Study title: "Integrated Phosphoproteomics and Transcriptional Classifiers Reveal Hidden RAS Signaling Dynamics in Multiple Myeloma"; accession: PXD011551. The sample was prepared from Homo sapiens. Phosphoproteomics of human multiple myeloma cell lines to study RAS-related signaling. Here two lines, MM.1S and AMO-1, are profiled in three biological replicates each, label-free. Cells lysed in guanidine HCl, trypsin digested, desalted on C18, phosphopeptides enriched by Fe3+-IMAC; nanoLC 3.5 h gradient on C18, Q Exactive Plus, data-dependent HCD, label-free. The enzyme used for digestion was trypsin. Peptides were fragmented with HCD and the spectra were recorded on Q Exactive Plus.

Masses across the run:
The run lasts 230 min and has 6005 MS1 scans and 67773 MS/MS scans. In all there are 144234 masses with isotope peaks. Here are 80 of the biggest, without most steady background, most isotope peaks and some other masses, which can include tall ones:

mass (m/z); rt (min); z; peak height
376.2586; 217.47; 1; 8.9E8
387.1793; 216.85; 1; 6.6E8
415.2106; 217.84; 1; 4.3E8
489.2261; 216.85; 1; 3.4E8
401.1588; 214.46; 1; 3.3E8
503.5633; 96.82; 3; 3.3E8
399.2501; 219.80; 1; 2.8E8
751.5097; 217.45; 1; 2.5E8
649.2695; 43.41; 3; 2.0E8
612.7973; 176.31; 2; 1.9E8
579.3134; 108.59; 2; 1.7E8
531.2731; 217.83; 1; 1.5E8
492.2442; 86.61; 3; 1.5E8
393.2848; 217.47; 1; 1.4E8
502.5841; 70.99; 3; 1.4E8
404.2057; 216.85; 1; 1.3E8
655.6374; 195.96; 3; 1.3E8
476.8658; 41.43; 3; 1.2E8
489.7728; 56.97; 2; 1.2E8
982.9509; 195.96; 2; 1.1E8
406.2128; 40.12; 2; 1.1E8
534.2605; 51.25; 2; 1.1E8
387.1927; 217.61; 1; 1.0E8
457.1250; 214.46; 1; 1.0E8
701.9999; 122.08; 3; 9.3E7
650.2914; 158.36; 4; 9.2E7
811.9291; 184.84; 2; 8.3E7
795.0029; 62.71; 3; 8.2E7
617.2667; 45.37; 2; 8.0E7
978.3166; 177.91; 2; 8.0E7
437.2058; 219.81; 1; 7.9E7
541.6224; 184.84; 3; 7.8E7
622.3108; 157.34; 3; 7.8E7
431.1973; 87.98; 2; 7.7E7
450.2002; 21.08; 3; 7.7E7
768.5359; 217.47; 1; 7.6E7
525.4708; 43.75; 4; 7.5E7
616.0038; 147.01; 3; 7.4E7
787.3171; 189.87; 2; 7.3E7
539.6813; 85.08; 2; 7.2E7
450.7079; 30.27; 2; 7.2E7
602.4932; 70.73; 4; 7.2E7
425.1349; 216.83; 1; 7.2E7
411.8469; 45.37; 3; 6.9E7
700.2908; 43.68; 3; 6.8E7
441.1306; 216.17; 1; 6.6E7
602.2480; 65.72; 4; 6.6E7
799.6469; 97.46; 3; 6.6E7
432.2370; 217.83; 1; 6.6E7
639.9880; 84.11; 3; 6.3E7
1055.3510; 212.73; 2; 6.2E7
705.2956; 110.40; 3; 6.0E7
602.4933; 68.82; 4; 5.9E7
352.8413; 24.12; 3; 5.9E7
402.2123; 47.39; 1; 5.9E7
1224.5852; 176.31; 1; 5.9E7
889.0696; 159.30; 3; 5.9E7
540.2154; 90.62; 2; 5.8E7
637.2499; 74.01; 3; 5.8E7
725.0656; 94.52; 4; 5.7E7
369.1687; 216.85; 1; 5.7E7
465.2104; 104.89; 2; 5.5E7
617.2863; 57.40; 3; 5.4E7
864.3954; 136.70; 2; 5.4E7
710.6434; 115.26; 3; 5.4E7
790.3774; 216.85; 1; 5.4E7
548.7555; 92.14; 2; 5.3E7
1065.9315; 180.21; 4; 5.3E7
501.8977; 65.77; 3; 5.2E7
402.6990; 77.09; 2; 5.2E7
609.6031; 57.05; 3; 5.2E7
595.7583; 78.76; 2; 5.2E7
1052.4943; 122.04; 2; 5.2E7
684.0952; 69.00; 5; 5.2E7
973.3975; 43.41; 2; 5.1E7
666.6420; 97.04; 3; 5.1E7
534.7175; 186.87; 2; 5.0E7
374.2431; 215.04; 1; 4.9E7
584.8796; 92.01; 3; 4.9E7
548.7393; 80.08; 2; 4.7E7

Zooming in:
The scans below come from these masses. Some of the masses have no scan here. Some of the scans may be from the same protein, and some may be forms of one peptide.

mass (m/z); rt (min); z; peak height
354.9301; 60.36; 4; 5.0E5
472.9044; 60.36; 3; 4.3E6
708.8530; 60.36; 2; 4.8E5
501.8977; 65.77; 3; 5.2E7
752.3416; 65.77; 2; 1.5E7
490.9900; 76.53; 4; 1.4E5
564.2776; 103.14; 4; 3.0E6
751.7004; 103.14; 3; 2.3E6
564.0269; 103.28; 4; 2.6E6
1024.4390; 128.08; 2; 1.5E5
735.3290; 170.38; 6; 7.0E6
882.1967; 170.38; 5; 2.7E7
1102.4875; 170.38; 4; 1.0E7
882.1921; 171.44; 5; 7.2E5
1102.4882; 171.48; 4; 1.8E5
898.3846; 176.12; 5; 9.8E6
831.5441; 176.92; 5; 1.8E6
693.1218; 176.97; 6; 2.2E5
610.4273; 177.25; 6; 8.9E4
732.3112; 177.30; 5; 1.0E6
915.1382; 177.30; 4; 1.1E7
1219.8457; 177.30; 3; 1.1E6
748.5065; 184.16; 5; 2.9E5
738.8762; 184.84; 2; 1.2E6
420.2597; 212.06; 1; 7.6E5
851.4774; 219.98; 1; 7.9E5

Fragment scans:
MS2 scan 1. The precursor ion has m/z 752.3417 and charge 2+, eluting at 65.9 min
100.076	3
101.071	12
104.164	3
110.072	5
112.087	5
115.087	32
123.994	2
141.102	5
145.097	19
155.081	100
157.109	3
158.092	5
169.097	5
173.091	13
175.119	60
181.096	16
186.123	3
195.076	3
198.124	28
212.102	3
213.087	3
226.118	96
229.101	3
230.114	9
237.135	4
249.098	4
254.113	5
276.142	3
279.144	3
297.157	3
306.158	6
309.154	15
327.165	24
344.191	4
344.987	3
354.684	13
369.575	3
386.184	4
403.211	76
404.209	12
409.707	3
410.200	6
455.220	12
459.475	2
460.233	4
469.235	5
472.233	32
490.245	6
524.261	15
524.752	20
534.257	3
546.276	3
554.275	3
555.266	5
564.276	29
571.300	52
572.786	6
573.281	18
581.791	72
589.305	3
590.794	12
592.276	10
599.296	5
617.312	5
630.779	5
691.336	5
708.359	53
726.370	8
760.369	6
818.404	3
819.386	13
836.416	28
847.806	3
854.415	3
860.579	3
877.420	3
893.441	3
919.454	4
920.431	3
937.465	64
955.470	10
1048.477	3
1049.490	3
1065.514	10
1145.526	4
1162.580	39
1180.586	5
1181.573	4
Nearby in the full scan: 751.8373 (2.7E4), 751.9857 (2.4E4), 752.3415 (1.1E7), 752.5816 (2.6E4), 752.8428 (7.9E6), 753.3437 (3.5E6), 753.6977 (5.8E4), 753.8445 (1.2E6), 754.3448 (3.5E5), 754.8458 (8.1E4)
Potential peptides: {"ATAPQTQHVS[Phospho]PMR": "99%"}
Source protein: Elongation factor 1-delta (EEF1D, P29692)
Labelled peaks:
b2-18: 155.081
b3-18: 226.118
y3: 403.211
y10-98^2: 581.791
y8-98: 937.465
y1: 175.119
y6-98: 708.359
y5-98: 571.300
y10-98: 1162.580
y4-98: 472.233
y7-98: 836.416
internal-PQT: 327.165
a2: 145.097
internal-PQT-18: 309.154
y6-98^2: 354.684
b2: 173.091
immonium Q: 101.071
internal-PQTQ: 455.220
y9-98: 1065.514
internal-QT: 230.114
y2: 306.158
internal-AP-28: 141.102
internal-AP: 169.097
b5: 469.235
y11-98^2: 617.312
immonium H: 110.072
immonium R-17: 112.087
y10^2: 630.779
y1-17: 158.092
y3-17: 386.184
internal-HV: 237.135
internal-QT-18: 212.102
internal-APQ: 297.157
internal-PM: 229.101
y1-18: 157.109

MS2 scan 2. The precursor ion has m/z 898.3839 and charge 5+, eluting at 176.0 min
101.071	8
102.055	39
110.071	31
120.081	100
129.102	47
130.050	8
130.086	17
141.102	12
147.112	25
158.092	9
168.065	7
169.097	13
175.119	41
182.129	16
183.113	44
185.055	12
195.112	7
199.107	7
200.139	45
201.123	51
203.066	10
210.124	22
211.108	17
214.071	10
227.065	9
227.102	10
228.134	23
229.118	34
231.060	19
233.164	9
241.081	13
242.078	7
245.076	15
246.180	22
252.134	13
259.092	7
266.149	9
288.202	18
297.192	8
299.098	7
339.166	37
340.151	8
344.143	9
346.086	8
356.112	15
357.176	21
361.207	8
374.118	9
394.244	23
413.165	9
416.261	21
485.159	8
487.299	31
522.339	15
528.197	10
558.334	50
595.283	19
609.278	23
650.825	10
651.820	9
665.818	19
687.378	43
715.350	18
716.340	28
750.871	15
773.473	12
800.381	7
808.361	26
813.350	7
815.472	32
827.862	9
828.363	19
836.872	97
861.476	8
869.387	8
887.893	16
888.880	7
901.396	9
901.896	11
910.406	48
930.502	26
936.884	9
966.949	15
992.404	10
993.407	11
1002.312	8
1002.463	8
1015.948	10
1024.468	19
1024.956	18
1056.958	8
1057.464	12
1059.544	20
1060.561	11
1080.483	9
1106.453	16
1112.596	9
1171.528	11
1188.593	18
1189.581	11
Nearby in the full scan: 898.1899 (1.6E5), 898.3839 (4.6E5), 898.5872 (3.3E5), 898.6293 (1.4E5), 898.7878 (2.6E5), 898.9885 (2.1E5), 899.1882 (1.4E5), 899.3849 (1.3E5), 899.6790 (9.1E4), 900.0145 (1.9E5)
Potential peptides: {"QVEPPAKKPAT[Phospho]PAEDDEDDDIDLFGS[Phospho]DNEEEDKEAAQLR selected as M+1": "99%"}
Source protein: Elongation factor 1-delta (EEF1D, P29692)
Labelled peaks:
immonium F: 120.081
y15-98^2: 836.872
internal-VE-28: 201.123
y5: 558.334
y16-98^2: 910.406
a2: 200.139
y6: 687.378
y1: 175.119
immonium E: 102.055
b3-18: 339.166
internal-VE: 229.118
y7: 815.472
y4: 487.299
y12^2: 716.340
y14-98^2: 808.361
y8: 930.502
b2: 228.134
internal-PPAK: 394.244
b2-18: 210.124
y3: 416.261
b3: 357.176
y9: 1059.544
y18-98^2: 1024.468
internal-DD: 231.060
y10: 1188.593
y2: 288.202
b2-17: 211.108
b20-17^2: 1106.453
internal-ED: 245.076
internal-EED-18: 356.112
y17-98^2: 966.949
internal-PPAKK: 522.339
internal-EE-18: 241.081
internal-PA: 169.097
b19^2: 1057.464
internal-PA-28: 141.102
internal-DD-28: 203.066
internal-EP: 227.102
internal-PAEDD: 528.197
y17^2: 1015.948
internal-DDI: 344.143
internal-PAED: 413.165
internal-PPA: 266.149
internal-EED: 374.118
internal-ED-18: 227.065
y1-17: 158.092
b3-17: 340.151
b8-17: 861.476
a1: 101.071
b16-17^2: 869.387
internal-DDD: 346.086
internal-PAK: 297.192
internal-EE: 259.092
internal-EP-28: 199.107
internal-PP: 195.112

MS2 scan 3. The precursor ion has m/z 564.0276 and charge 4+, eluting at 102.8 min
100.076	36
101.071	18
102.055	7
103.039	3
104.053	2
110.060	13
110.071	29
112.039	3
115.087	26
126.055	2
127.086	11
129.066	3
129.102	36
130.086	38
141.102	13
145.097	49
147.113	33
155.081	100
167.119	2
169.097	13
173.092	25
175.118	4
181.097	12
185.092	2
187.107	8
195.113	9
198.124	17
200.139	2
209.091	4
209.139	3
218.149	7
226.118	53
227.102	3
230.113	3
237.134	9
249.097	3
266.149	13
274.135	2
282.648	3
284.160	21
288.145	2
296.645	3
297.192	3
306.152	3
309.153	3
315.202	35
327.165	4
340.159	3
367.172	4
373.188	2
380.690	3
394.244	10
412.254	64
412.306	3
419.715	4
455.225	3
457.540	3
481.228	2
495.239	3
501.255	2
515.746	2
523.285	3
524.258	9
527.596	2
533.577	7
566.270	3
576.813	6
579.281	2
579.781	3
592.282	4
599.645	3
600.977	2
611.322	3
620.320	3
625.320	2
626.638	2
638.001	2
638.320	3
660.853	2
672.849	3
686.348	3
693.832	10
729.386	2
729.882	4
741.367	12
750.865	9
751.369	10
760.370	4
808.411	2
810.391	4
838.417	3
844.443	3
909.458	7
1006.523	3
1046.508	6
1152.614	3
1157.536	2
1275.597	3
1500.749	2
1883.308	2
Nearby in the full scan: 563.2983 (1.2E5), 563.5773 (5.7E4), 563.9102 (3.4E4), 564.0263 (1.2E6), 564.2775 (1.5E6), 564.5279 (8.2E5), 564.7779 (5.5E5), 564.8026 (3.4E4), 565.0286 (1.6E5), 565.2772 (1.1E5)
Potential peptides: {"ATAPQTQHVS[Phospho]PMRQVEPPAK": "99%"}
Source protein: Elongation factor 1-delta (EEF1D, P29692)
Labelled peaks:
b2-18: 155.081
y4: 412.254
b3-18: 226.118
a2: 145.097
y1-17: 130.086
y1-18: 129.102
y3: 315.202
y1: 147.113
immonium H: 110.071
b2: 173.092
immonium Q: 101.071
internal-AP-28: 141.102
internal-PPA: 266.149
internal-AP: 169.097
internal-PMRQVE: 741.367
y4-18: 394.244
internal-HV: 237.134
internal-PP: 195.113
y2: 218.149
immonium E: 102.055
y10^2: 576.813
internal-PQTQH: 592.282
internal-TQH: 367.172
internal-PQT: 327.165
y13-98^2 iso1: 729.882
internal-EP-18: 209.091
internal-QT: 230.113
internal-PQT-18: 309.153
y10: 1152.614
y11-98^2: 611.322
y3-18: 297.192
internal-PQTQ: 455.225
internal-EP: 227.102
y5-18: 523.285
internal-HV-28: 209.139
y12-98^2: 660.853
immonium M: 104.053
internal-PP-28: 167.119
y2-18: 200.139
y13-98^2: 729.386

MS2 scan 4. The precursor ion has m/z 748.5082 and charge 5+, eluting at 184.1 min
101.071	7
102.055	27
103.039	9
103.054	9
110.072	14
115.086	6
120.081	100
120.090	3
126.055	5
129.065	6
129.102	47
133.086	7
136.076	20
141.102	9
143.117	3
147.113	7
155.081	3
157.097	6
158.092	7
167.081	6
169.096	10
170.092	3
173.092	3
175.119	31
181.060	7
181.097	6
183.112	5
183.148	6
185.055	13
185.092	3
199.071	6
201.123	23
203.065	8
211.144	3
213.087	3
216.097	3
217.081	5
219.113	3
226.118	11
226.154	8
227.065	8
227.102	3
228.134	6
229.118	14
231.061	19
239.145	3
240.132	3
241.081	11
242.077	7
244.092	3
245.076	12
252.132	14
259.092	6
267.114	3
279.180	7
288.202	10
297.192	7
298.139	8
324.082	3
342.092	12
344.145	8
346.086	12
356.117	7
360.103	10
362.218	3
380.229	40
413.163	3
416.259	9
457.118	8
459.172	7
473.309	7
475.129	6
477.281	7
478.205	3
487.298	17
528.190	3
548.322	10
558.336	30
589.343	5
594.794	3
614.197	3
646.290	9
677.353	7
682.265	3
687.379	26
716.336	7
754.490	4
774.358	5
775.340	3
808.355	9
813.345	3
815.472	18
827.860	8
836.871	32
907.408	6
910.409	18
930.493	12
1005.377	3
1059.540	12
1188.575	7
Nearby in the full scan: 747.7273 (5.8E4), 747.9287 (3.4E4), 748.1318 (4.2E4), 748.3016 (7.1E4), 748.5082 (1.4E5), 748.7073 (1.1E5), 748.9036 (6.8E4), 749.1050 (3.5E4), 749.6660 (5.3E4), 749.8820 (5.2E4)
Potential peptides: {"KPAT[Phospho]PAEDDEDDDIDLFGS[Phospho]DNEEEDKEAAQLR selected as M+1": "99%"}
Source protein: Elongation factor 1-delta (EEF1D, P29692)
Labelled peaks:
immonium F: 120.081
b4-98: 380.229
y15-98^2: 836.871
y1: 175.119
y5: 558.336
immonium E: 102.055
y6: 687.379
internal-DI-28: 201.123
internal-DD: 231.061
y7: 815.472
y16-98^2: 910.409
y4: 487.298
internal-DI: 229.118
internal-ED: 245.076
internal-DDD: 346.086
internal-EDD-18: 342.092
y8: 930.493
y9: 1059.540
internal-EE-18: 241.081
internal-PA: 169.096
y2: 288.202
b6-98: 548.322
internal-EDD: 360.103
internal-PA-28: 141.102
y14-98^2: 808.355
b6: 646.290
y3: 416.259
internal-PAE: 298.139
internal-ED-18: 227.065
internal-DD-28: 203.065
b2: 226.154
internal-DDI: 344.145
b3-18: 279.180
y12^2: 716.336
immonium Q: 101.071
y1-17: 158.092
y10: 1188.575
internal-DDDI: 459.172
b3: 297.192
b5-98: 477.281
b7-98: 677.353
internal-EE: 259.092
b9-98: 907.408
internal-DDED: 475.129
internal-ED-28: 217.081
b7: 775.340
b5-98^2: 239.145
internal-NE: 244.092
internal-PAEDD: 528.190
b4: 478.205
internal-PAED: 413.163
internal-NE-28: 216.097
y10^2: 594.794

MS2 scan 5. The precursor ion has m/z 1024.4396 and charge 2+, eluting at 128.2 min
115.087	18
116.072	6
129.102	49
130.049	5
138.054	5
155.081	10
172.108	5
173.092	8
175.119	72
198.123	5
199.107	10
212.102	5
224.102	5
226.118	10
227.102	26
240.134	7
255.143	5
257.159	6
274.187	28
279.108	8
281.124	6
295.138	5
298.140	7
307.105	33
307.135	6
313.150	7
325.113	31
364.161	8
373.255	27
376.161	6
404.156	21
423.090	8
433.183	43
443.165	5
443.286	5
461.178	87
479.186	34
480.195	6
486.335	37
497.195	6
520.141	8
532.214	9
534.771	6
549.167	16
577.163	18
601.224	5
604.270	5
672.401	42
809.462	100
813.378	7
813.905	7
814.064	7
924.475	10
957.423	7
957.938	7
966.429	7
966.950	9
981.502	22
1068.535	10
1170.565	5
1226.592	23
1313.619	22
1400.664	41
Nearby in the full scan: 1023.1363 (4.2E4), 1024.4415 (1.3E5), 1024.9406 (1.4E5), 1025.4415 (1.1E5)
Potential peptides: {"[Gln->pyro-Glu]-QS[Phospho]SGPGASSGTSGDHGELVVR": "60%", "[Gln->pyro-Glu]-QSS[Phospho]GPGASSGTSGDHGELVVR": "35%"}
Source protein: a variant or close relative of Elongation factor 1-delta (EEF1D, P29692)
Labelled peaks for the leading candidate:
y7: 809.462
y1: 175.119
y6: 672.401
y14: 1400.664
y4: 486.335
b6-98: 479.186
b4-98: 325.113
y2: 274.187
y3: 373.255
y12: 1226.592
y13: 1313.619
y9: 981.502
b6: 577.163
a6: 549.167
y10: 1068.535
internal-PGA: 226.118
internal-GP: 155.081
y8: 924.475
b5: 520.141
b4: 423.090
internal-PGAS: 313.150
y17^2: 813.378
y2-17: 257.159
y10^2: 534.771
internal-GPG: 212.102

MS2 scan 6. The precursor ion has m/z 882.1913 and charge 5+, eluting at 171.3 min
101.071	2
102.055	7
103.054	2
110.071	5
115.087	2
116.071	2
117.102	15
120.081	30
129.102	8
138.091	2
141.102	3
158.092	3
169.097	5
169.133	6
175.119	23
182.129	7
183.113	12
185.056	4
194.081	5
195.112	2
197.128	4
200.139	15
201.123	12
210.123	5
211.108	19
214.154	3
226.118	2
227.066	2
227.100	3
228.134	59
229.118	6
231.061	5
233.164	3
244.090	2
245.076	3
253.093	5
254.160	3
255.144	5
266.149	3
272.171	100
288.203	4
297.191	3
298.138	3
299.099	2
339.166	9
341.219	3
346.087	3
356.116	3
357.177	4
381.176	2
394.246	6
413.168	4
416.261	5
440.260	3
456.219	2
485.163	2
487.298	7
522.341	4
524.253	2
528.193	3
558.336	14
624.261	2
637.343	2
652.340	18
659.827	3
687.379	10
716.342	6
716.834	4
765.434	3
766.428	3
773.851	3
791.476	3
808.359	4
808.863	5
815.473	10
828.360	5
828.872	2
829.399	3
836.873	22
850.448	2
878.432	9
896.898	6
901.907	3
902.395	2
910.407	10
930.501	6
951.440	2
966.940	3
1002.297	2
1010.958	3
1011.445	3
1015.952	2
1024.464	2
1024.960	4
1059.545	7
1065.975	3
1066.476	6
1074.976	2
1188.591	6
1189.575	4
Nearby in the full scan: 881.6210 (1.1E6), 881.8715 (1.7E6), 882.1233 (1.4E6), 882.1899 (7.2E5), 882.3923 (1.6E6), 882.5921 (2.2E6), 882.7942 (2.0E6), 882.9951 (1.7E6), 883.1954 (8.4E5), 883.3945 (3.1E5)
Potential peptides: {"QVEPPAKKPATPAEDDEDDDIDLFGS[Phospho]DNEEEDKEAAQLR": "98%"}
Source protein: Elongation factor 1-delta (EEF1D, P29692)
Labelled peaks:
b2: 228.134
immonium F: 120.081
y1: 175.119
y15-98^2: 836.873
b2-17: 211.108
a2: 200.139
y5: 558.336
internal-VE-28: 201.123
y6: 687.379
y16-98^2: 910.407
y7: 815.473
b3-18: 339.166
immonium E: 102.055
y9: 1059.545
y4: 487.298
y10: 1188.591
y8: 930.501
b20-17^2: 1066.476
internal-PPAK: 394.246
y12^2: 716.342
internal-VE: 229.118
y14-98^2 iso1: 808.863
internal-PA: 169.097
y3: 416.261
b2-18: 210.123
internal-DD: 231.061
b3: 357.177
y14-98^2: 808.359
internal-PPAKK: 522.341
internal-PAED: 413.168
y2: 288.203
y18-98^2 iso1: 1024.960
internal-PAK: 297.191
internal-ED: 245.076
internal-PPA: 266.149
internal-PAEDD: 528.193
internal-PA-28: 141.102
internal-PAE: 298.138
y1-17: 158.092
b16-17^2: 829.399
b20-18^2: 1065.975
y13^2: 773.851
internal-DDD: 346.087
y18-98^2: 1024.464
a1: 101.071
b20^2: 1074.976
internal-PP: 195.112
b18-17^2: 951.440
internal-NE: 244.090
internal-ED-18: 227.066

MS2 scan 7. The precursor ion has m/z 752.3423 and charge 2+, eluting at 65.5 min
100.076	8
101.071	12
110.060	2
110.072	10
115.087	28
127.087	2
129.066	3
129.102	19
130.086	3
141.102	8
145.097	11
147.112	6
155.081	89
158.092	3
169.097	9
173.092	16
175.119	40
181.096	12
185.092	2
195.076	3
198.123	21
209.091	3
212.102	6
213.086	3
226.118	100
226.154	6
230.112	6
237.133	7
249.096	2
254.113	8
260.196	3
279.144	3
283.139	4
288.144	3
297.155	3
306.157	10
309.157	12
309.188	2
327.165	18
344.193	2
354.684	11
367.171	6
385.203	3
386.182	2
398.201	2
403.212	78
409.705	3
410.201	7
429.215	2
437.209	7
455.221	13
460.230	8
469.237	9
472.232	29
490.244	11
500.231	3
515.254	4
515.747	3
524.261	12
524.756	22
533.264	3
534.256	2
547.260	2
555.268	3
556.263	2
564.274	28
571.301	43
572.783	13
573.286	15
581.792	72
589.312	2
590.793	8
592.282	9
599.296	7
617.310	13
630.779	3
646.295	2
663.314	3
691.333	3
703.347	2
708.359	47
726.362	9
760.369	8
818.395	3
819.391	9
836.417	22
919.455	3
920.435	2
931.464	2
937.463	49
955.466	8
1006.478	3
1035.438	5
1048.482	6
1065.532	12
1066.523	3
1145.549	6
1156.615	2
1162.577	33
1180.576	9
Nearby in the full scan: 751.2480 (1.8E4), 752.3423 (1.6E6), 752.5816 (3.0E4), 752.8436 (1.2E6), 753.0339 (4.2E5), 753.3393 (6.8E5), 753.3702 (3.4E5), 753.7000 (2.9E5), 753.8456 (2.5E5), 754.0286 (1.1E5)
The same precursor as scan 1 and at about the same time. Shared peaks include scan 1's b2, b5, y1, y2, y3 and y10^2.
Potential peptides: {"ATAPQTQHVS[Phospho]PMR": "99%"}
Source protein: Elongation factor 1-delta (EEF1D, P29692)
Labelled peaks:
b3-18: 226.118
b2-18: 155.081
y3: 403.212
y10-98^2: 581.792
y8-98: 937.463
y6-98: 708.359
y5-98: 571.301
y1: 175.119
y10-98: 1162.577
y4-98: 472.232
y7-98: 836.417
internal-PQT: 327.165
b2: 173.092
y11-98^2: 617.310
internal-PQTQ: 455.221
internal-PQT-18: 309.157
y9-98: 1065.532
immonium Q: 101.071
y6-98^2: 354.684
a2: 145.097
immonium H: 110.072
y2: 306.157
b5: 469.237
internal-AP: 169.097
internal-PQTQH: 592.282
internal-AP-28: 141.102
internal-HV: 237.133
internal-TQH: 367.171
internal-QT: 230.112
internal-QT-18: 212.102
y8: 1035.438
y10^2: 630.779
y9-98^2: 533.264
y3-18: 385.203
y1-17: 158.092
internal-APQ: 297.155
y3-17: 386.182
internal-TAPQ: 398.201
p-98^2: 703.347

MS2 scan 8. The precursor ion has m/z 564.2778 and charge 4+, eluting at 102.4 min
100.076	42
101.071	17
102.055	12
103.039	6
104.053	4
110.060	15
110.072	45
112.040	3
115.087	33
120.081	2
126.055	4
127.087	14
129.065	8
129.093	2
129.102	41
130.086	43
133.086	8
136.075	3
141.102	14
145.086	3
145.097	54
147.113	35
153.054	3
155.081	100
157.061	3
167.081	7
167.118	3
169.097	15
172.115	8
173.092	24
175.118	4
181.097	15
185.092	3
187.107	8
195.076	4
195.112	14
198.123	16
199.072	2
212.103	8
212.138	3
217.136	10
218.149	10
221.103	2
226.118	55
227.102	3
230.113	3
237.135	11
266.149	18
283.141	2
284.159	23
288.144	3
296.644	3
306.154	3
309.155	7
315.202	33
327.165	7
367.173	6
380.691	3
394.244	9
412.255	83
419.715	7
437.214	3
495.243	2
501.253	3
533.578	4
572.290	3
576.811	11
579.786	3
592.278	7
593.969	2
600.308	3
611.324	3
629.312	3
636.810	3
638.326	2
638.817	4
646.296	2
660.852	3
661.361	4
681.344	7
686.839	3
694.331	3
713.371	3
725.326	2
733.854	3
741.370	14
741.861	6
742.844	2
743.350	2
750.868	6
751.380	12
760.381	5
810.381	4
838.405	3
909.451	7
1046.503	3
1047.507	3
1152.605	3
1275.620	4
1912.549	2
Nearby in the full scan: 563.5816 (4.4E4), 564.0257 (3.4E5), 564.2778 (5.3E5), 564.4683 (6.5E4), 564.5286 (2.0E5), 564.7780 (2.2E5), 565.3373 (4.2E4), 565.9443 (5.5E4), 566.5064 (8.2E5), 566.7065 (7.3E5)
Potential peptides: {"ATAPQTQHVS[Phospho]PMRQVEPPAK selected as M+1": "90%"}
Source protein: Elongation factor 1-delta (EEF1D, P29692)
Labelled peaks:
b2-18: 155.081
y4: 412.255
b3-18: 226.118
a2: 145.097
immonium H: 110.072
y1-17: 130.086
y1-18: 129.102
y1: 147.113
y3: 315.202
b2: 173.092
internal-PPA: 266.149
immonium Q: 101.071
internal-AP: 169.097
internal-AP-28: 141.102
internal-PP: 195.112
internal-PMRQVE: 741.370
immonium E: 102.055
y10^2: 576.811
internal-HV: 237.135
y2: 218.149
y4-18: 394.244
internal-QT-18: 212.103
internal-PQT: 327.165
internal-PQT-18: 309.155
internal-PQTQH: 592.278
internal-TQH: 367.173
immonium M: 104.053
internal-QT: 230.113
internal-PP-28: 167.118
internal-EP: 227.102
y11-98^2: 611.324
y18^3: 694.331
y10: 1152.605
y12-98^2: 660.852

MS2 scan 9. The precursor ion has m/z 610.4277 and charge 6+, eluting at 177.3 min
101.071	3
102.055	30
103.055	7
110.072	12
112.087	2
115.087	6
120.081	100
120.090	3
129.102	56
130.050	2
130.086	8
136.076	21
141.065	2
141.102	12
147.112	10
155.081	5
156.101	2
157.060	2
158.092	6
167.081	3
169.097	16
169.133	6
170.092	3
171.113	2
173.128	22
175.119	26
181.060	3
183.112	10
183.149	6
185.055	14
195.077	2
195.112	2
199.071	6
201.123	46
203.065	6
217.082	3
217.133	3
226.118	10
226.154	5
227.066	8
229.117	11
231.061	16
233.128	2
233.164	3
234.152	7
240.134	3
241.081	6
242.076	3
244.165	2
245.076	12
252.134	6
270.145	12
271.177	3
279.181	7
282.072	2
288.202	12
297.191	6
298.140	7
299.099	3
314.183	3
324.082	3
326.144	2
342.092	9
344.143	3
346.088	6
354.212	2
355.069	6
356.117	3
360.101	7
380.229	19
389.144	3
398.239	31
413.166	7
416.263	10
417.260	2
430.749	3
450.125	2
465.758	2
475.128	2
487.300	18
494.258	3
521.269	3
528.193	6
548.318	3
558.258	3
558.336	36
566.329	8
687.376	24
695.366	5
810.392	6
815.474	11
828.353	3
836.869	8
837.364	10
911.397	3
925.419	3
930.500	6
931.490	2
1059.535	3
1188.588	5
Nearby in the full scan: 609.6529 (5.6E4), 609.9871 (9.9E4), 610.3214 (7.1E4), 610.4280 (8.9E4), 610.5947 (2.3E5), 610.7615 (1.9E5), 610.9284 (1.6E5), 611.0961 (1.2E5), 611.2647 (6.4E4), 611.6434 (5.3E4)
Against scan 6, the neutral mass is about 749.40 Da lighter. The peaks in common include that scan's y3, y4, y5, y6, y7, y8, y9 and y10.
Potential peptides: {"KPATPAEDDEDDDIDLFGS[Phospho]DNEEEDKEAAQLR": "99%"}
Source protein: Elongation factor 1-delta (EEF1D, P29692)
Labelled peaks:
immonium F: 120.081
internal-DI-28: 201.123
y5: 558.336
b4: 398.239
immonium E: 102.055
y1: 175.119
y6: 687.376
b4-18: 380.229
y4: 487.300
internal-PA: 169.097
internal-DD: 231.061
internal-PAT: 270.145
internal-PA-28: 141.102
internal-ED: 245.076
y2: 288.202
internal-DI: 229.117
y7: 815.474
y15-98^2 iso1: 837.364
y3: 416.263
internal-EDD-18: 342.092
internal-ED-18: 227.066
y15-98^2: 836.869
b6: 566.329
internal-PAE: 298.140
internal-EDD: 360.101
b3-18: 279.181
internal-PAED: 413.166
y8: 930.500
internal-DDD: 346.088
internal-DD-28: 203.065
b3: 297.191
internal-PAT-18: 252.134
y1-17: 158.092
b8: 810.392
internal-PAEDD: 528.193
b7: 695.366
y10: 1188.588
b2: 226.154
internal-ED-28: 217.082
y9: 1059.535
y2-17: 271.177
immonium Q: 101.071
b6-18: 548.318
internal-DDI: 344.143
y9-18^2: 521.269
b9: 925.419
internal-DDED: 475.128
immonium R-17: 112.087
y8^2: 465.758

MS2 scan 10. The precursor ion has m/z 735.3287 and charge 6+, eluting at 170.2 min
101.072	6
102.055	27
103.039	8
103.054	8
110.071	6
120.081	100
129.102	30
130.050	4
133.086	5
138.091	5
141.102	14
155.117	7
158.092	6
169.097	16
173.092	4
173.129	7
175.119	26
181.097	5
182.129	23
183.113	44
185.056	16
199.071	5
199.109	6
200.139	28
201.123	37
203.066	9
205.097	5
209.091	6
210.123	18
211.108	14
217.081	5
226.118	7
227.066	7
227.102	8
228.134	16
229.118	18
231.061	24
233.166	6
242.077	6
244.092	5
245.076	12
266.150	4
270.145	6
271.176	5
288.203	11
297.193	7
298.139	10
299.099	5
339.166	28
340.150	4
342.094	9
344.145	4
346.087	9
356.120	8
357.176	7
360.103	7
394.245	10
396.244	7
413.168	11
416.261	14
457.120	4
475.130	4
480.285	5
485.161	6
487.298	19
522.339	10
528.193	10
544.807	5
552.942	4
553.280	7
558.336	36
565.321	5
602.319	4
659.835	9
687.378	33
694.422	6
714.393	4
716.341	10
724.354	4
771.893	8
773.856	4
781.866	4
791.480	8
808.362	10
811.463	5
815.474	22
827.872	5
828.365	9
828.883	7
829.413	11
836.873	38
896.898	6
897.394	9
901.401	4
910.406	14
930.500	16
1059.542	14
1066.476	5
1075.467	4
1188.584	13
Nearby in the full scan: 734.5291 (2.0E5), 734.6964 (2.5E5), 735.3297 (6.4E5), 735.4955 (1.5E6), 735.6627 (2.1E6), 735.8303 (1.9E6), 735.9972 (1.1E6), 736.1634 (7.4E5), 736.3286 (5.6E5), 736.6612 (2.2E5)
Same neutral mass as scan 6, in a different charge state. Shared peaks include that scan's y5, y6, y7, y8, y9, y10, y12^2 and y13^2.
Potential peptides: {"QVEPPAKKPATPAEDDEDDDIDLFGS[Phospho]DNEEEDKEAAQLR": "85%", "QVEPPAKKPAT[Phospho]PAEDDEDDDIDLFGSDNEEEDKEAAQLR": "5%"}
Source protein: Elongation factor 1-delta (EEF1D, P29692)
Labelled peaks for the leading candidate:
immonium F: 120.081
y15-98^2: 836.873
internal-VE-28: 201.123
y5: 558.336
y6: 687.378
b3-18: 339.166
a2: 200.139
immonium E: 102.055
y1: 175.119
internal-DD: 231.061
y7: 815.474
y4: 487.298
b2-18: 210.123
internal-VE: 229.118
internal-PA: 169.097
y8: 930.500
b2: 228.134
internal-PA-28: 141.102
y3: 416.261
y9: 1059.542
b2-17: 211.108
y16-98^2: 910.406
y10: 1188.584
internal-ED: 245.076
internal-PAED: 413.168
b16-17^2: 829.413
y2: 288.203
y12^2: 716.341
internal-PPAKK: 522.339
internal-PPAK: 394.245
internal-PAE: 298.139
y14-98^2: 808.362
internal-PAEDD: 528.193
internal-DDD: 346.087
internal-DD-28: 203.066
internal-EDD-18: 342.094
internal-EP: 227.102
b15-17^2: 771.893
internal-ED-18: 227.066
internal-EDD: 360.103
b3: 357.176
internal-PAK: 297.193
a1: 101.072
internal-EP-18: 209.091
internal-PAT: 270.145
internal-TP: 199.109
y1-17: 158.092
b20-17^2: 1066.476
internal-ED-28: 217.081
b11-18^2: 565.321
internal-NE: 244.092
internal-FG: 205.097
internal-TP-18: 181.097
y2-17: 271.176
internal-PPA: 266.150
y13^2: 773.856
internal-DDI: 344.145
internal-DDED: 475.130
internal-AT: 173.092
b3-17: 340.150

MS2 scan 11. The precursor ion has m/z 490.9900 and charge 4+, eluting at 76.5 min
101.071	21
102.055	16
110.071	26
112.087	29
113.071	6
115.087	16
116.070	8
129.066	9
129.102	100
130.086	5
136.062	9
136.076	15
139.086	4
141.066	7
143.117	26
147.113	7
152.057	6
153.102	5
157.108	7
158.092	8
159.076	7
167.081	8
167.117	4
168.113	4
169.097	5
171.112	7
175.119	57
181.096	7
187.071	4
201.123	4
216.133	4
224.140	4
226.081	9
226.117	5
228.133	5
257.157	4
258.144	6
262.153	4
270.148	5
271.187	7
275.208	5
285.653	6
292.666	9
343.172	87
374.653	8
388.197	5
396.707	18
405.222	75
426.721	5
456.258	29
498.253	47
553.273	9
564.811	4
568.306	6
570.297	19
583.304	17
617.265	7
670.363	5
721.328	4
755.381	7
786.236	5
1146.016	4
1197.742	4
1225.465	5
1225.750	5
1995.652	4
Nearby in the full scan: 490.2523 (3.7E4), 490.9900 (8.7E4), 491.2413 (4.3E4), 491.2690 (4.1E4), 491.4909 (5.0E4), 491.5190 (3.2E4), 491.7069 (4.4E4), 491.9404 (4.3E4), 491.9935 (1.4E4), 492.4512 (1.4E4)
Potential peptides: {"RADLNQGIGEPQS[Phospho]PSRR": "75%", "RADLNQGIGEPQSPS[Phospho]RR": "25%"}
Source protein: EF-hand domain-containing protein D2 (EFHD2, Q96C19)
Labelled peaks for the leading candidate:
b3: 343.172
y7-98^2: 405.222
y1: 175.119
y9-98^2: 498.253
b4: 456.258
immonium R-17: 112.087
internal-GI-28: 143.117
immonium Q: 101.071
b5: 570.297
y11-98^2: 583.304
immonium E: 102.055
y5-98^2: 292.666
b5-17: 553.273
y1-17: 158.092
internal-AD-28: 159.076
internal-GI: 171.112
y1-18: 157.108
b7: 755.381
b5^2: 285.653
internal-LN: 228.133
internal-PQ: 226.117
internal-AD: 187.071

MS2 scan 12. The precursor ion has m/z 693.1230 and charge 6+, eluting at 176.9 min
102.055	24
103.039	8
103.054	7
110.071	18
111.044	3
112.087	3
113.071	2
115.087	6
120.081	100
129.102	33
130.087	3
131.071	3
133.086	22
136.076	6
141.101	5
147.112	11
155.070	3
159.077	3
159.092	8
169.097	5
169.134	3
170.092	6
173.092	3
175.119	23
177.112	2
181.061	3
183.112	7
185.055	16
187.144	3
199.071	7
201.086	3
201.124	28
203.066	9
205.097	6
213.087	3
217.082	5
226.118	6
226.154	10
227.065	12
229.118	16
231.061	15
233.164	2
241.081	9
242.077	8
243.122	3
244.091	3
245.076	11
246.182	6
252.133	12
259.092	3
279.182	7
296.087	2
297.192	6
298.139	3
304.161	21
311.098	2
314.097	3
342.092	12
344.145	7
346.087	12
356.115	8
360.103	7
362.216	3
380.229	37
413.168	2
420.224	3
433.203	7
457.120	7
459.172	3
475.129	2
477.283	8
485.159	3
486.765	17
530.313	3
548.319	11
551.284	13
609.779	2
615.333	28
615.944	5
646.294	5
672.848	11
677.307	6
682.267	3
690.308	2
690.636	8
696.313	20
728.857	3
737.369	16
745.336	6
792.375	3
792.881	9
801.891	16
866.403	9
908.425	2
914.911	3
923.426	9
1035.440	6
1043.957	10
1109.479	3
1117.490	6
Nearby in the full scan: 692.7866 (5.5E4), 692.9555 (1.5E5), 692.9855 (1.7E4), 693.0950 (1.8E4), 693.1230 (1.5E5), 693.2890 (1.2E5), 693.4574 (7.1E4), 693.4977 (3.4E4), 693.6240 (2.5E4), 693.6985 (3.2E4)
Potential peptides: {"KPAT[Phospho]PAEDDEDDDIDLFGS[Phospho]DNEEEDKEAAQLREER selected as M+2": "99%"}
Source protein: Elongation factor 1-delta (EEF1D, P29692)
Labelled peaks:
immonium F: 120.081
b4-98: 380.229
y10^2: 615.333
internal-DI-28: 201.124
immonium E: 102.055
y1: 175.119
y2: 304.161
y8^2: 486.765
internal-DI: 229.118
y13^2: 801.891
y12^2: 737.369
internal-DD: 231.061
y9^2: 551.284
internal-DDD: 346.087
internal-ED-18: 227.065
internal-EDD-18: 342.092
y11^2: 672.848
b6-98: 548.319
internal-ED: 245.076
y18-98^2: 1043.957
b2: 226.154
internal-DD-28: 203.066
internal-EE-18: 241.081
y14^2: 866.403
y15^2: 923.426
y13-18^2: 792.881
b5-98: 477.283
y3: 433.203
internal-EDD: 360.103
b3-18: 279.182
internal-DDI: 344.145
y19-98^2: 1117.490
b3: 297.192
internal-FG: 205.097
b6: 646.294
internal-ED-28: 217.082
internal-PA: 169.097
internal-PA-28: 141.101
internal-AE: 201.086
immonium R-17: 112.087
y15-17^2: 914.911
internal-EE: 259.092
internal-DDDI: 459.172
internal-AE-28: 173.092
internal-NE: 244.091
y12-17^2: 728.857
internal-PAE: 298.139
internal-DDED: 475.129
internal-PAED: 413.168

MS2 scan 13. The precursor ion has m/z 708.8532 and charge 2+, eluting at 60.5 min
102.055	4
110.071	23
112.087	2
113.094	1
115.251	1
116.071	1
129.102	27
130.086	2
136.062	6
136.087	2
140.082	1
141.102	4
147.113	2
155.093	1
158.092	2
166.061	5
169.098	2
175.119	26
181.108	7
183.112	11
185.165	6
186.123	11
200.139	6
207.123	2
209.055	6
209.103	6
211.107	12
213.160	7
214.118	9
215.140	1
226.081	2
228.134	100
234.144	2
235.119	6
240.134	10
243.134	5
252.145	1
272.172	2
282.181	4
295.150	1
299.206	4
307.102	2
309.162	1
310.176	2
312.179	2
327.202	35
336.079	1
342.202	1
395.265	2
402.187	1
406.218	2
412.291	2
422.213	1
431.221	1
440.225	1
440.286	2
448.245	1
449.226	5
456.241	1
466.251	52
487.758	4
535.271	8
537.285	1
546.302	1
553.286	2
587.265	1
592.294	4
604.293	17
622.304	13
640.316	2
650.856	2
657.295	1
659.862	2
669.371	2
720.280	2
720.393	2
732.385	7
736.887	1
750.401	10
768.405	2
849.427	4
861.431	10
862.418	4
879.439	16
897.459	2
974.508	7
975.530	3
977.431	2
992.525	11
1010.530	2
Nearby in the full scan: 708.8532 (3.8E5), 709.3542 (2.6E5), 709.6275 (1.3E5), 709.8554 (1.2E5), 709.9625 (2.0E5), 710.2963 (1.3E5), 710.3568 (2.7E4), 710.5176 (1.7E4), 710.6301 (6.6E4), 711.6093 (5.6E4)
Potential peptides: {"LNVLEKSS[Phospho]PGHR": "85%", "LNVLEKS[Phospho]SPGHR": "10%"}
Source protein: Elongation factor 1-delta (EEF1D, P29692)
Labelled peaks for the leading candidate:
b2: 228.134
y4: 466.251
b3: 327.202
y1: 175.119
immonium H: 110.071
y8-98: 879.439
y6-98: 622.304
b2-17: 211.107
internal-NV-28: 186.123
y9-98: 992.525
y7-98: 750.401
internal-NV: 214.118
y5-98: 535.271
internal-VL: 213.160
internal-VL-28: 185.165
a2: 200.139
y4-17: 449.226
internal-LE: 243.134
a3: 299.206
immonium E: 102.055
y2: 312.179
b3-17: 310.176
immonium R-17: 112.087
b4: 440.286
y1-17: 158.092
a4: 412.291
y6: 720.280
p-98^2: 659.862
internal-VLE: 342.202
y2-17: 295.150
internal-LE-28: 215.140
y8-98^2: 440.225
y10-98^2: 546.302

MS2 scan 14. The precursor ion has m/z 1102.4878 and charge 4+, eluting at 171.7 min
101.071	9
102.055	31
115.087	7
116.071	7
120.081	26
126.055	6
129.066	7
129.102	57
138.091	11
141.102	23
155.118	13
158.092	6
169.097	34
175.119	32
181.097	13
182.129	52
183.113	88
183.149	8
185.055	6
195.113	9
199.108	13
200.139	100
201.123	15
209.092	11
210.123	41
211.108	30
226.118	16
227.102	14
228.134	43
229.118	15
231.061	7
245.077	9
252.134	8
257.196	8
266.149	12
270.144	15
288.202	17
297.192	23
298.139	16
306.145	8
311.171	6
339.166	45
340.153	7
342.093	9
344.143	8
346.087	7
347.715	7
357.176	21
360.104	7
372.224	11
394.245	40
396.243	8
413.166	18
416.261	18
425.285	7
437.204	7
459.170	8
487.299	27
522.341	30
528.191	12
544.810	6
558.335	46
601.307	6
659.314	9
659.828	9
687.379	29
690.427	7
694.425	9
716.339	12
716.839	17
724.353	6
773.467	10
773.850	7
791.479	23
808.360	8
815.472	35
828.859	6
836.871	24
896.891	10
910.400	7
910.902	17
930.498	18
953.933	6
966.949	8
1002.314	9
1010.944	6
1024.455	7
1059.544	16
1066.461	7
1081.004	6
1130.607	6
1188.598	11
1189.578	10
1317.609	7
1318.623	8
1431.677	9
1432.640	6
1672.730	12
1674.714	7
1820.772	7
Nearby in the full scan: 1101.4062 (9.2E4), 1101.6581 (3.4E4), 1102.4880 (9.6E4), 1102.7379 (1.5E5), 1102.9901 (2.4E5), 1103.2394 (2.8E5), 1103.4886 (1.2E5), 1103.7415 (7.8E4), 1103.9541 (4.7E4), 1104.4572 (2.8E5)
The same neutral mass as scan 6, in a different charge state and at about the same time. The peaks in common include scan 6's y4, y5, y6, y7, y8, y9, y12^2 and y13^2.
Potential peptides: {"QVEPPAKKPATPAEDDEDDDIDLFGS[Phospho]DNEEEDKEAAQLR": "99%"}
Source protein: Elongation factor 1-delta (EEF1D, P29692)
Labelled peaks:
a2: 200.139
y5: 558.335
b3-18: 339.166
b2: 228.134
b2-18: 210.123
internal-PPAK: 394.245
y7: 815.472
internal-PA: 169.097
y1: 175.119
immonium E: 102.055
b2-17: 211.108
internal-PPAKK: 522.341
y6: 687.379
y4: 487.299
immonium F: 120.081
y15-98^2: 836.871
internal-PA-28: 141.102
internal-PAK: 297.192
b3: 357.176
y8: 930.498
y3: 416.261
internal-PAED: 413.166
y2: 288.202
y12^2 iso1: 716.839
y9: 1059.544
internal-PAE: 298.139
internal-VE-28: 201.123
internal-PAT: 270.144
internal-VE: 229.118
internal-EP: 227.102
internal-TP-18: 181.097
internal-TP: 199.108
internal-PAEDD: 528.191
y12^2: 716.339
y15-98: 1672.730
internal-PPA: 266.149
internal-EP-18: 209.092
internal-ED: 245.077
a1: 101.071
internal-EDD-18: 342.093
internal-PP: 195.113
y12: 1431.677
y11^2: 659.314
internal-KK: 257.196
internal-DDI: 344.143
internal-PAT-18: 252.134
y17-98^2: 966.949
y14-98^2: 808.360
internal-DDDI: 459.170
b3-17: 340.153
y16-98^2: 910.400
internal-DDD: 346.087
internal-DD: 231.061
internal-EDD: 360.104
b30^2: 1674.714
y18-98^2: 1024.455
b4-17: 437.204
internal-PAKK: 425.285
y13^2: 773.850
b20-17^2: 1066.461
y19-98^2: 1081.004
y1-17: 158.092

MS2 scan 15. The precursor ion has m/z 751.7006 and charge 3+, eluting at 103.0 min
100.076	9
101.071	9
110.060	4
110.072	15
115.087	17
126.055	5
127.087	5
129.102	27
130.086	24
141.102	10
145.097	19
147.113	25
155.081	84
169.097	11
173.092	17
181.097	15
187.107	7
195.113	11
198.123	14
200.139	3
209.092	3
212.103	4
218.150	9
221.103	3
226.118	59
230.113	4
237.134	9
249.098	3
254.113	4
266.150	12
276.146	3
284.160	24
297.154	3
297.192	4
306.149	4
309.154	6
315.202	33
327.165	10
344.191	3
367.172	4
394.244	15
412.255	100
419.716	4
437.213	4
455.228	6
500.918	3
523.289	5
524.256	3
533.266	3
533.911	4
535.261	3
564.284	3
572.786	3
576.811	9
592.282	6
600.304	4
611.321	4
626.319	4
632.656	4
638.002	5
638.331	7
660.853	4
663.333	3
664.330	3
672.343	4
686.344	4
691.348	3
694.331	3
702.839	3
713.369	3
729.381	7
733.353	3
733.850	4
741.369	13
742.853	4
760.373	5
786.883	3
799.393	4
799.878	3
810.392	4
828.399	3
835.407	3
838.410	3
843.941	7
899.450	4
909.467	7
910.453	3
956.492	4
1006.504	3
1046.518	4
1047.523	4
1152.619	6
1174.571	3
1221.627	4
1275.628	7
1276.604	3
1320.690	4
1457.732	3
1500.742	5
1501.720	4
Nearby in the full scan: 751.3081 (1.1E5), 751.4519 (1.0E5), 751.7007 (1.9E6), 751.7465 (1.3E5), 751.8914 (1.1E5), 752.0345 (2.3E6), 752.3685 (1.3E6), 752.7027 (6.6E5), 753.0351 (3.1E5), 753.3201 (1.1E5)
The same neutral mass as scan 3, in a different charge state and at about the same time. Shared peaks include scan 3's b2, y1, y2, y3, y4, y10 and y10^2.
Potential peptides: {"ATAPQTQHVS[Phospho]PMRQVEPPAK": "99%"}
Source protein: Elongation factor 1-delta (EEF1D, P29692)
Labelled peaks:
y4: 412.255
b2-18: 155.081
b3-18: 226.118
y3: 315.202
y1-18: 129.102
y1: 147.113
y1-17: 130.086
a2: 145.097
b2: 173.092
immonium H: 110.072
y4-18: 394.244
internal-PMRQVE: 741.369
internal-PPA: 266.150
internal-AP: 169.097
internal-PP: 195.113
internal-AP-28: 141.102
internal-PQT: 327.165
immonium Q: 101.071
y10^2: 576.811
y2: 218.150
internal-HV: 237.134
y15-98^2: 843.941
y13-98^2: 729.381
internal-PQTQH: 592.282
internal-PQT-18: 309.154
y10: 1152.619
y5-18: 523.289
y3-18: 297.192
y12-98^2: 660.853
internal-QT: 230.113
y17-98^2: 956.492
internal-TQH: 367.172
internal-QT-18: 212.103
y11-98^2: 611.321
y2-18: 200.139
internal-APQ: 297.154
internal-PQTQHV: 691.348
b8: 835.407

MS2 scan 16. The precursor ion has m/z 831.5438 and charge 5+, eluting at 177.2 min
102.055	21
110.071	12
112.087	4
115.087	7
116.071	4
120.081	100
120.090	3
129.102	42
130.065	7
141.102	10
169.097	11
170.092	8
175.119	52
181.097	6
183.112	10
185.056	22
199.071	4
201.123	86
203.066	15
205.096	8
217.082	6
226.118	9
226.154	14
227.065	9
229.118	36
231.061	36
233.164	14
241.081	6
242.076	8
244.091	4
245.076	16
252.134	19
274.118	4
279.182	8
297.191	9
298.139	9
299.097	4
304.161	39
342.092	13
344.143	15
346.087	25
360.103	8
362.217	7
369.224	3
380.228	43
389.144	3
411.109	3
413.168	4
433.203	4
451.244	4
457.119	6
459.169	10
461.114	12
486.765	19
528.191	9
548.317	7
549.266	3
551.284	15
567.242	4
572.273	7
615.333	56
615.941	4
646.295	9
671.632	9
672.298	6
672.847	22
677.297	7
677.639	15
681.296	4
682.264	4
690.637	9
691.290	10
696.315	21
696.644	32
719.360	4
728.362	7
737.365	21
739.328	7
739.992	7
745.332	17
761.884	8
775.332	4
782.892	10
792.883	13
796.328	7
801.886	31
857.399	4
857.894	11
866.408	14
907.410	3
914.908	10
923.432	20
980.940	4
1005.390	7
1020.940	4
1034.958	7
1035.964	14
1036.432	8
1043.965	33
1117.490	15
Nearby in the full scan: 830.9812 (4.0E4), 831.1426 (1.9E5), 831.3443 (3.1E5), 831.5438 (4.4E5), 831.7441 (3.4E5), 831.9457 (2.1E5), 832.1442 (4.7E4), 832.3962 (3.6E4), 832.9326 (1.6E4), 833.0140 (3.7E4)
Potential peptides: {"KPAT[Phospho]PAEDDEDDDIDLFGS[Phospho]DNEEEDKEAAQLREER selected as M+2": "99%"}
Source protein: Elongation factor 1-delta (EEF1D, P29692)
Labelled peaks:
immonium F: 120.081
internal-DI-28: 201.123
y10^2: 615.333
y1: 175.119
b4-98: 380.228
y2: 304.161
internal-DD: 231.061
internal-DI: 229.118
y18-98^2: 1043.965
y13^2: 801.886
internal-DDD: 346.087
y11^2: 672.847
immonium E: 102.055
y12^2: 737.365
y15^2: 923.432
y8^2: 486.765
internal-ED: 245.076
y9^2: 551.284
internal-DD-28: 203.066
internal-DDI: 344.143
y19-98^2: 1117.490
y14^2: 866.408
b2: 226.154
internal-EDD-18: 342.092
y13-18^2: 792.883
internal-PA: 169.097
y14-17^2: 857.894
y15-17^2: 914.908
internal-DDDI: 459.169
internal-PA-28: 141.102
internal-ED-18: 227.065
b3: 297.191
internal-PAEDD: 528.191
internal-PAE: 298.139
b6: 646.295
b3-18: 279.182
internal-FG: 205.096
internal-EDD: 360.103
y12-18^2: 728.362
b6-98: 548.317
b9: 1005.390
y4-17: 572.273
internal-ED-28: 217.082
internal-NE: 244.091
y3: 433.203
y7^2: 451.244
immonium R-17: 112.087
internal-PAED: 413.168
y14-18^2: 857.399
b7: 775.332
y16^2: 980.940
b9-98: 907.410

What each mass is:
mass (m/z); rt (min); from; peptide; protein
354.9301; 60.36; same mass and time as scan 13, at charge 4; LNVLEKSS[Phospho]PGHR (site uncertain); EEF1D
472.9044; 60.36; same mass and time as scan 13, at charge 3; LNVLEKSS[Phospho]PGHR (site uncertain); EEF1D
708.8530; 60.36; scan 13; LNVLEKSS[Phospho]PGHR (site uncertain); EEF1D
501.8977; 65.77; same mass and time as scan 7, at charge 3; ATAPQTQHVS[Phospho]PMR; EEF1D
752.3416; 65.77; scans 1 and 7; ATAPQTQHVS[Phospho]PMR; EEF1D
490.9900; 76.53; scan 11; RADLNQGIGEPQS[Phospho]PSRR (site uncertain); EFHD2
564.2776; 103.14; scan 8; ATAPQTQHVS[Phospho]PMRQVEPPAK selected as M+1; EEF1D
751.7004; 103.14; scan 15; ATAPQTQHVS[Phospho]PMRQVEPPAK; EEF1D
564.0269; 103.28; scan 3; ATAPQTQHVS[Phospho]PMRQVEPPAK; EEF1D
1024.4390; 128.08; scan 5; [Gln->pyro-Glu]-QS[Phospho]SGPGASSGTSGDHGELVVR (site uncertain); a variant or close relative of EEF1D
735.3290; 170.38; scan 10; QVEPPAKKPATPAEDDEDDDIDLFGS[Phospho]DNEEEDKEAAQLR (site uncertain); EEF1D
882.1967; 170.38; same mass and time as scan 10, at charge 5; QVEPPAKKPATPAEDDEDDDIDLFGS[Phospho]DNEEEDKEAAQLR (site uncertain); EEF1D
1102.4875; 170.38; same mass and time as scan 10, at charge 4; QVEPPAKKPATPAEDDEDDDIDLFGS[Phospho]DNEEEDKEAAQLR (site uncertain); EEF1D
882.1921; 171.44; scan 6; QVEPPAKKPATPAEDDEDDDIDLFGS[Phospho]DNEEEDKEAAQLR; EEF1D
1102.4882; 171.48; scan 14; QVEPPAKKPATPAEDDEDDDIDLFGS[Phospho]DNEEEDKEAAQLR; EEF1D
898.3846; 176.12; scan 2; QVEPPAKKPAT[Phospho]PAEDDEDDDIDLFGS[Phospho]DNEEEDKEAAQLR selected as M+1; EEF1D
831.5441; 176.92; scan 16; KPAT[Phospho]PAEDDEDDDIDLFGS[Phospho]DNEEEDKEAAQLREER selected as M+2; EEF1D
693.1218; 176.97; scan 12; KPAT[Phospho]PAEDDEDDDIDLFGS[Phospho]DNEEEDKEAAQLREER selected as M+2; EEF1D
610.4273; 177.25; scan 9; KPATPAEDDEDDDIDLFGS[Phospho]DNEEEDKEAAQLR; EEF1D
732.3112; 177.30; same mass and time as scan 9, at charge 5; KPATPAEDDEDDDIDLFGS[Phospho]DNEEEDKEAAQLR; EEF1D
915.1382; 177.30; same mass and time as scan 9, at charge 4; KPATPAEDDEDDDIDLFGS[Phospho]DNEEEDKEAAQLR; EEF1D
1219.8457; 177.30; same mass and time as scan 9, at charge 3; KPATPAEDDEDDDIDLFGS[Phospho]DNEEEDKEAAQLR; EEF1D
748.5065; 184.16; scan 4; KPAT[Phospho]PAEDDEDDDIDLFGS[Phospho]DNEEEDKEAAQLR selected as M+1; EEF1D
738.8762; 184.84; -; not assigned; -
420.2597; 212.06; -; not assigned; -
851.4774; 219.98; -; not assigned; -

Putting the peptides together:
- Scans 1, 2, 3, 4, 5, 6, 7, 8, 9, 10, 12, 13, 14, 15 and 16: 7 peptides of Elongation factor 1-delta (EEF1D, P29692) or of its close relatives.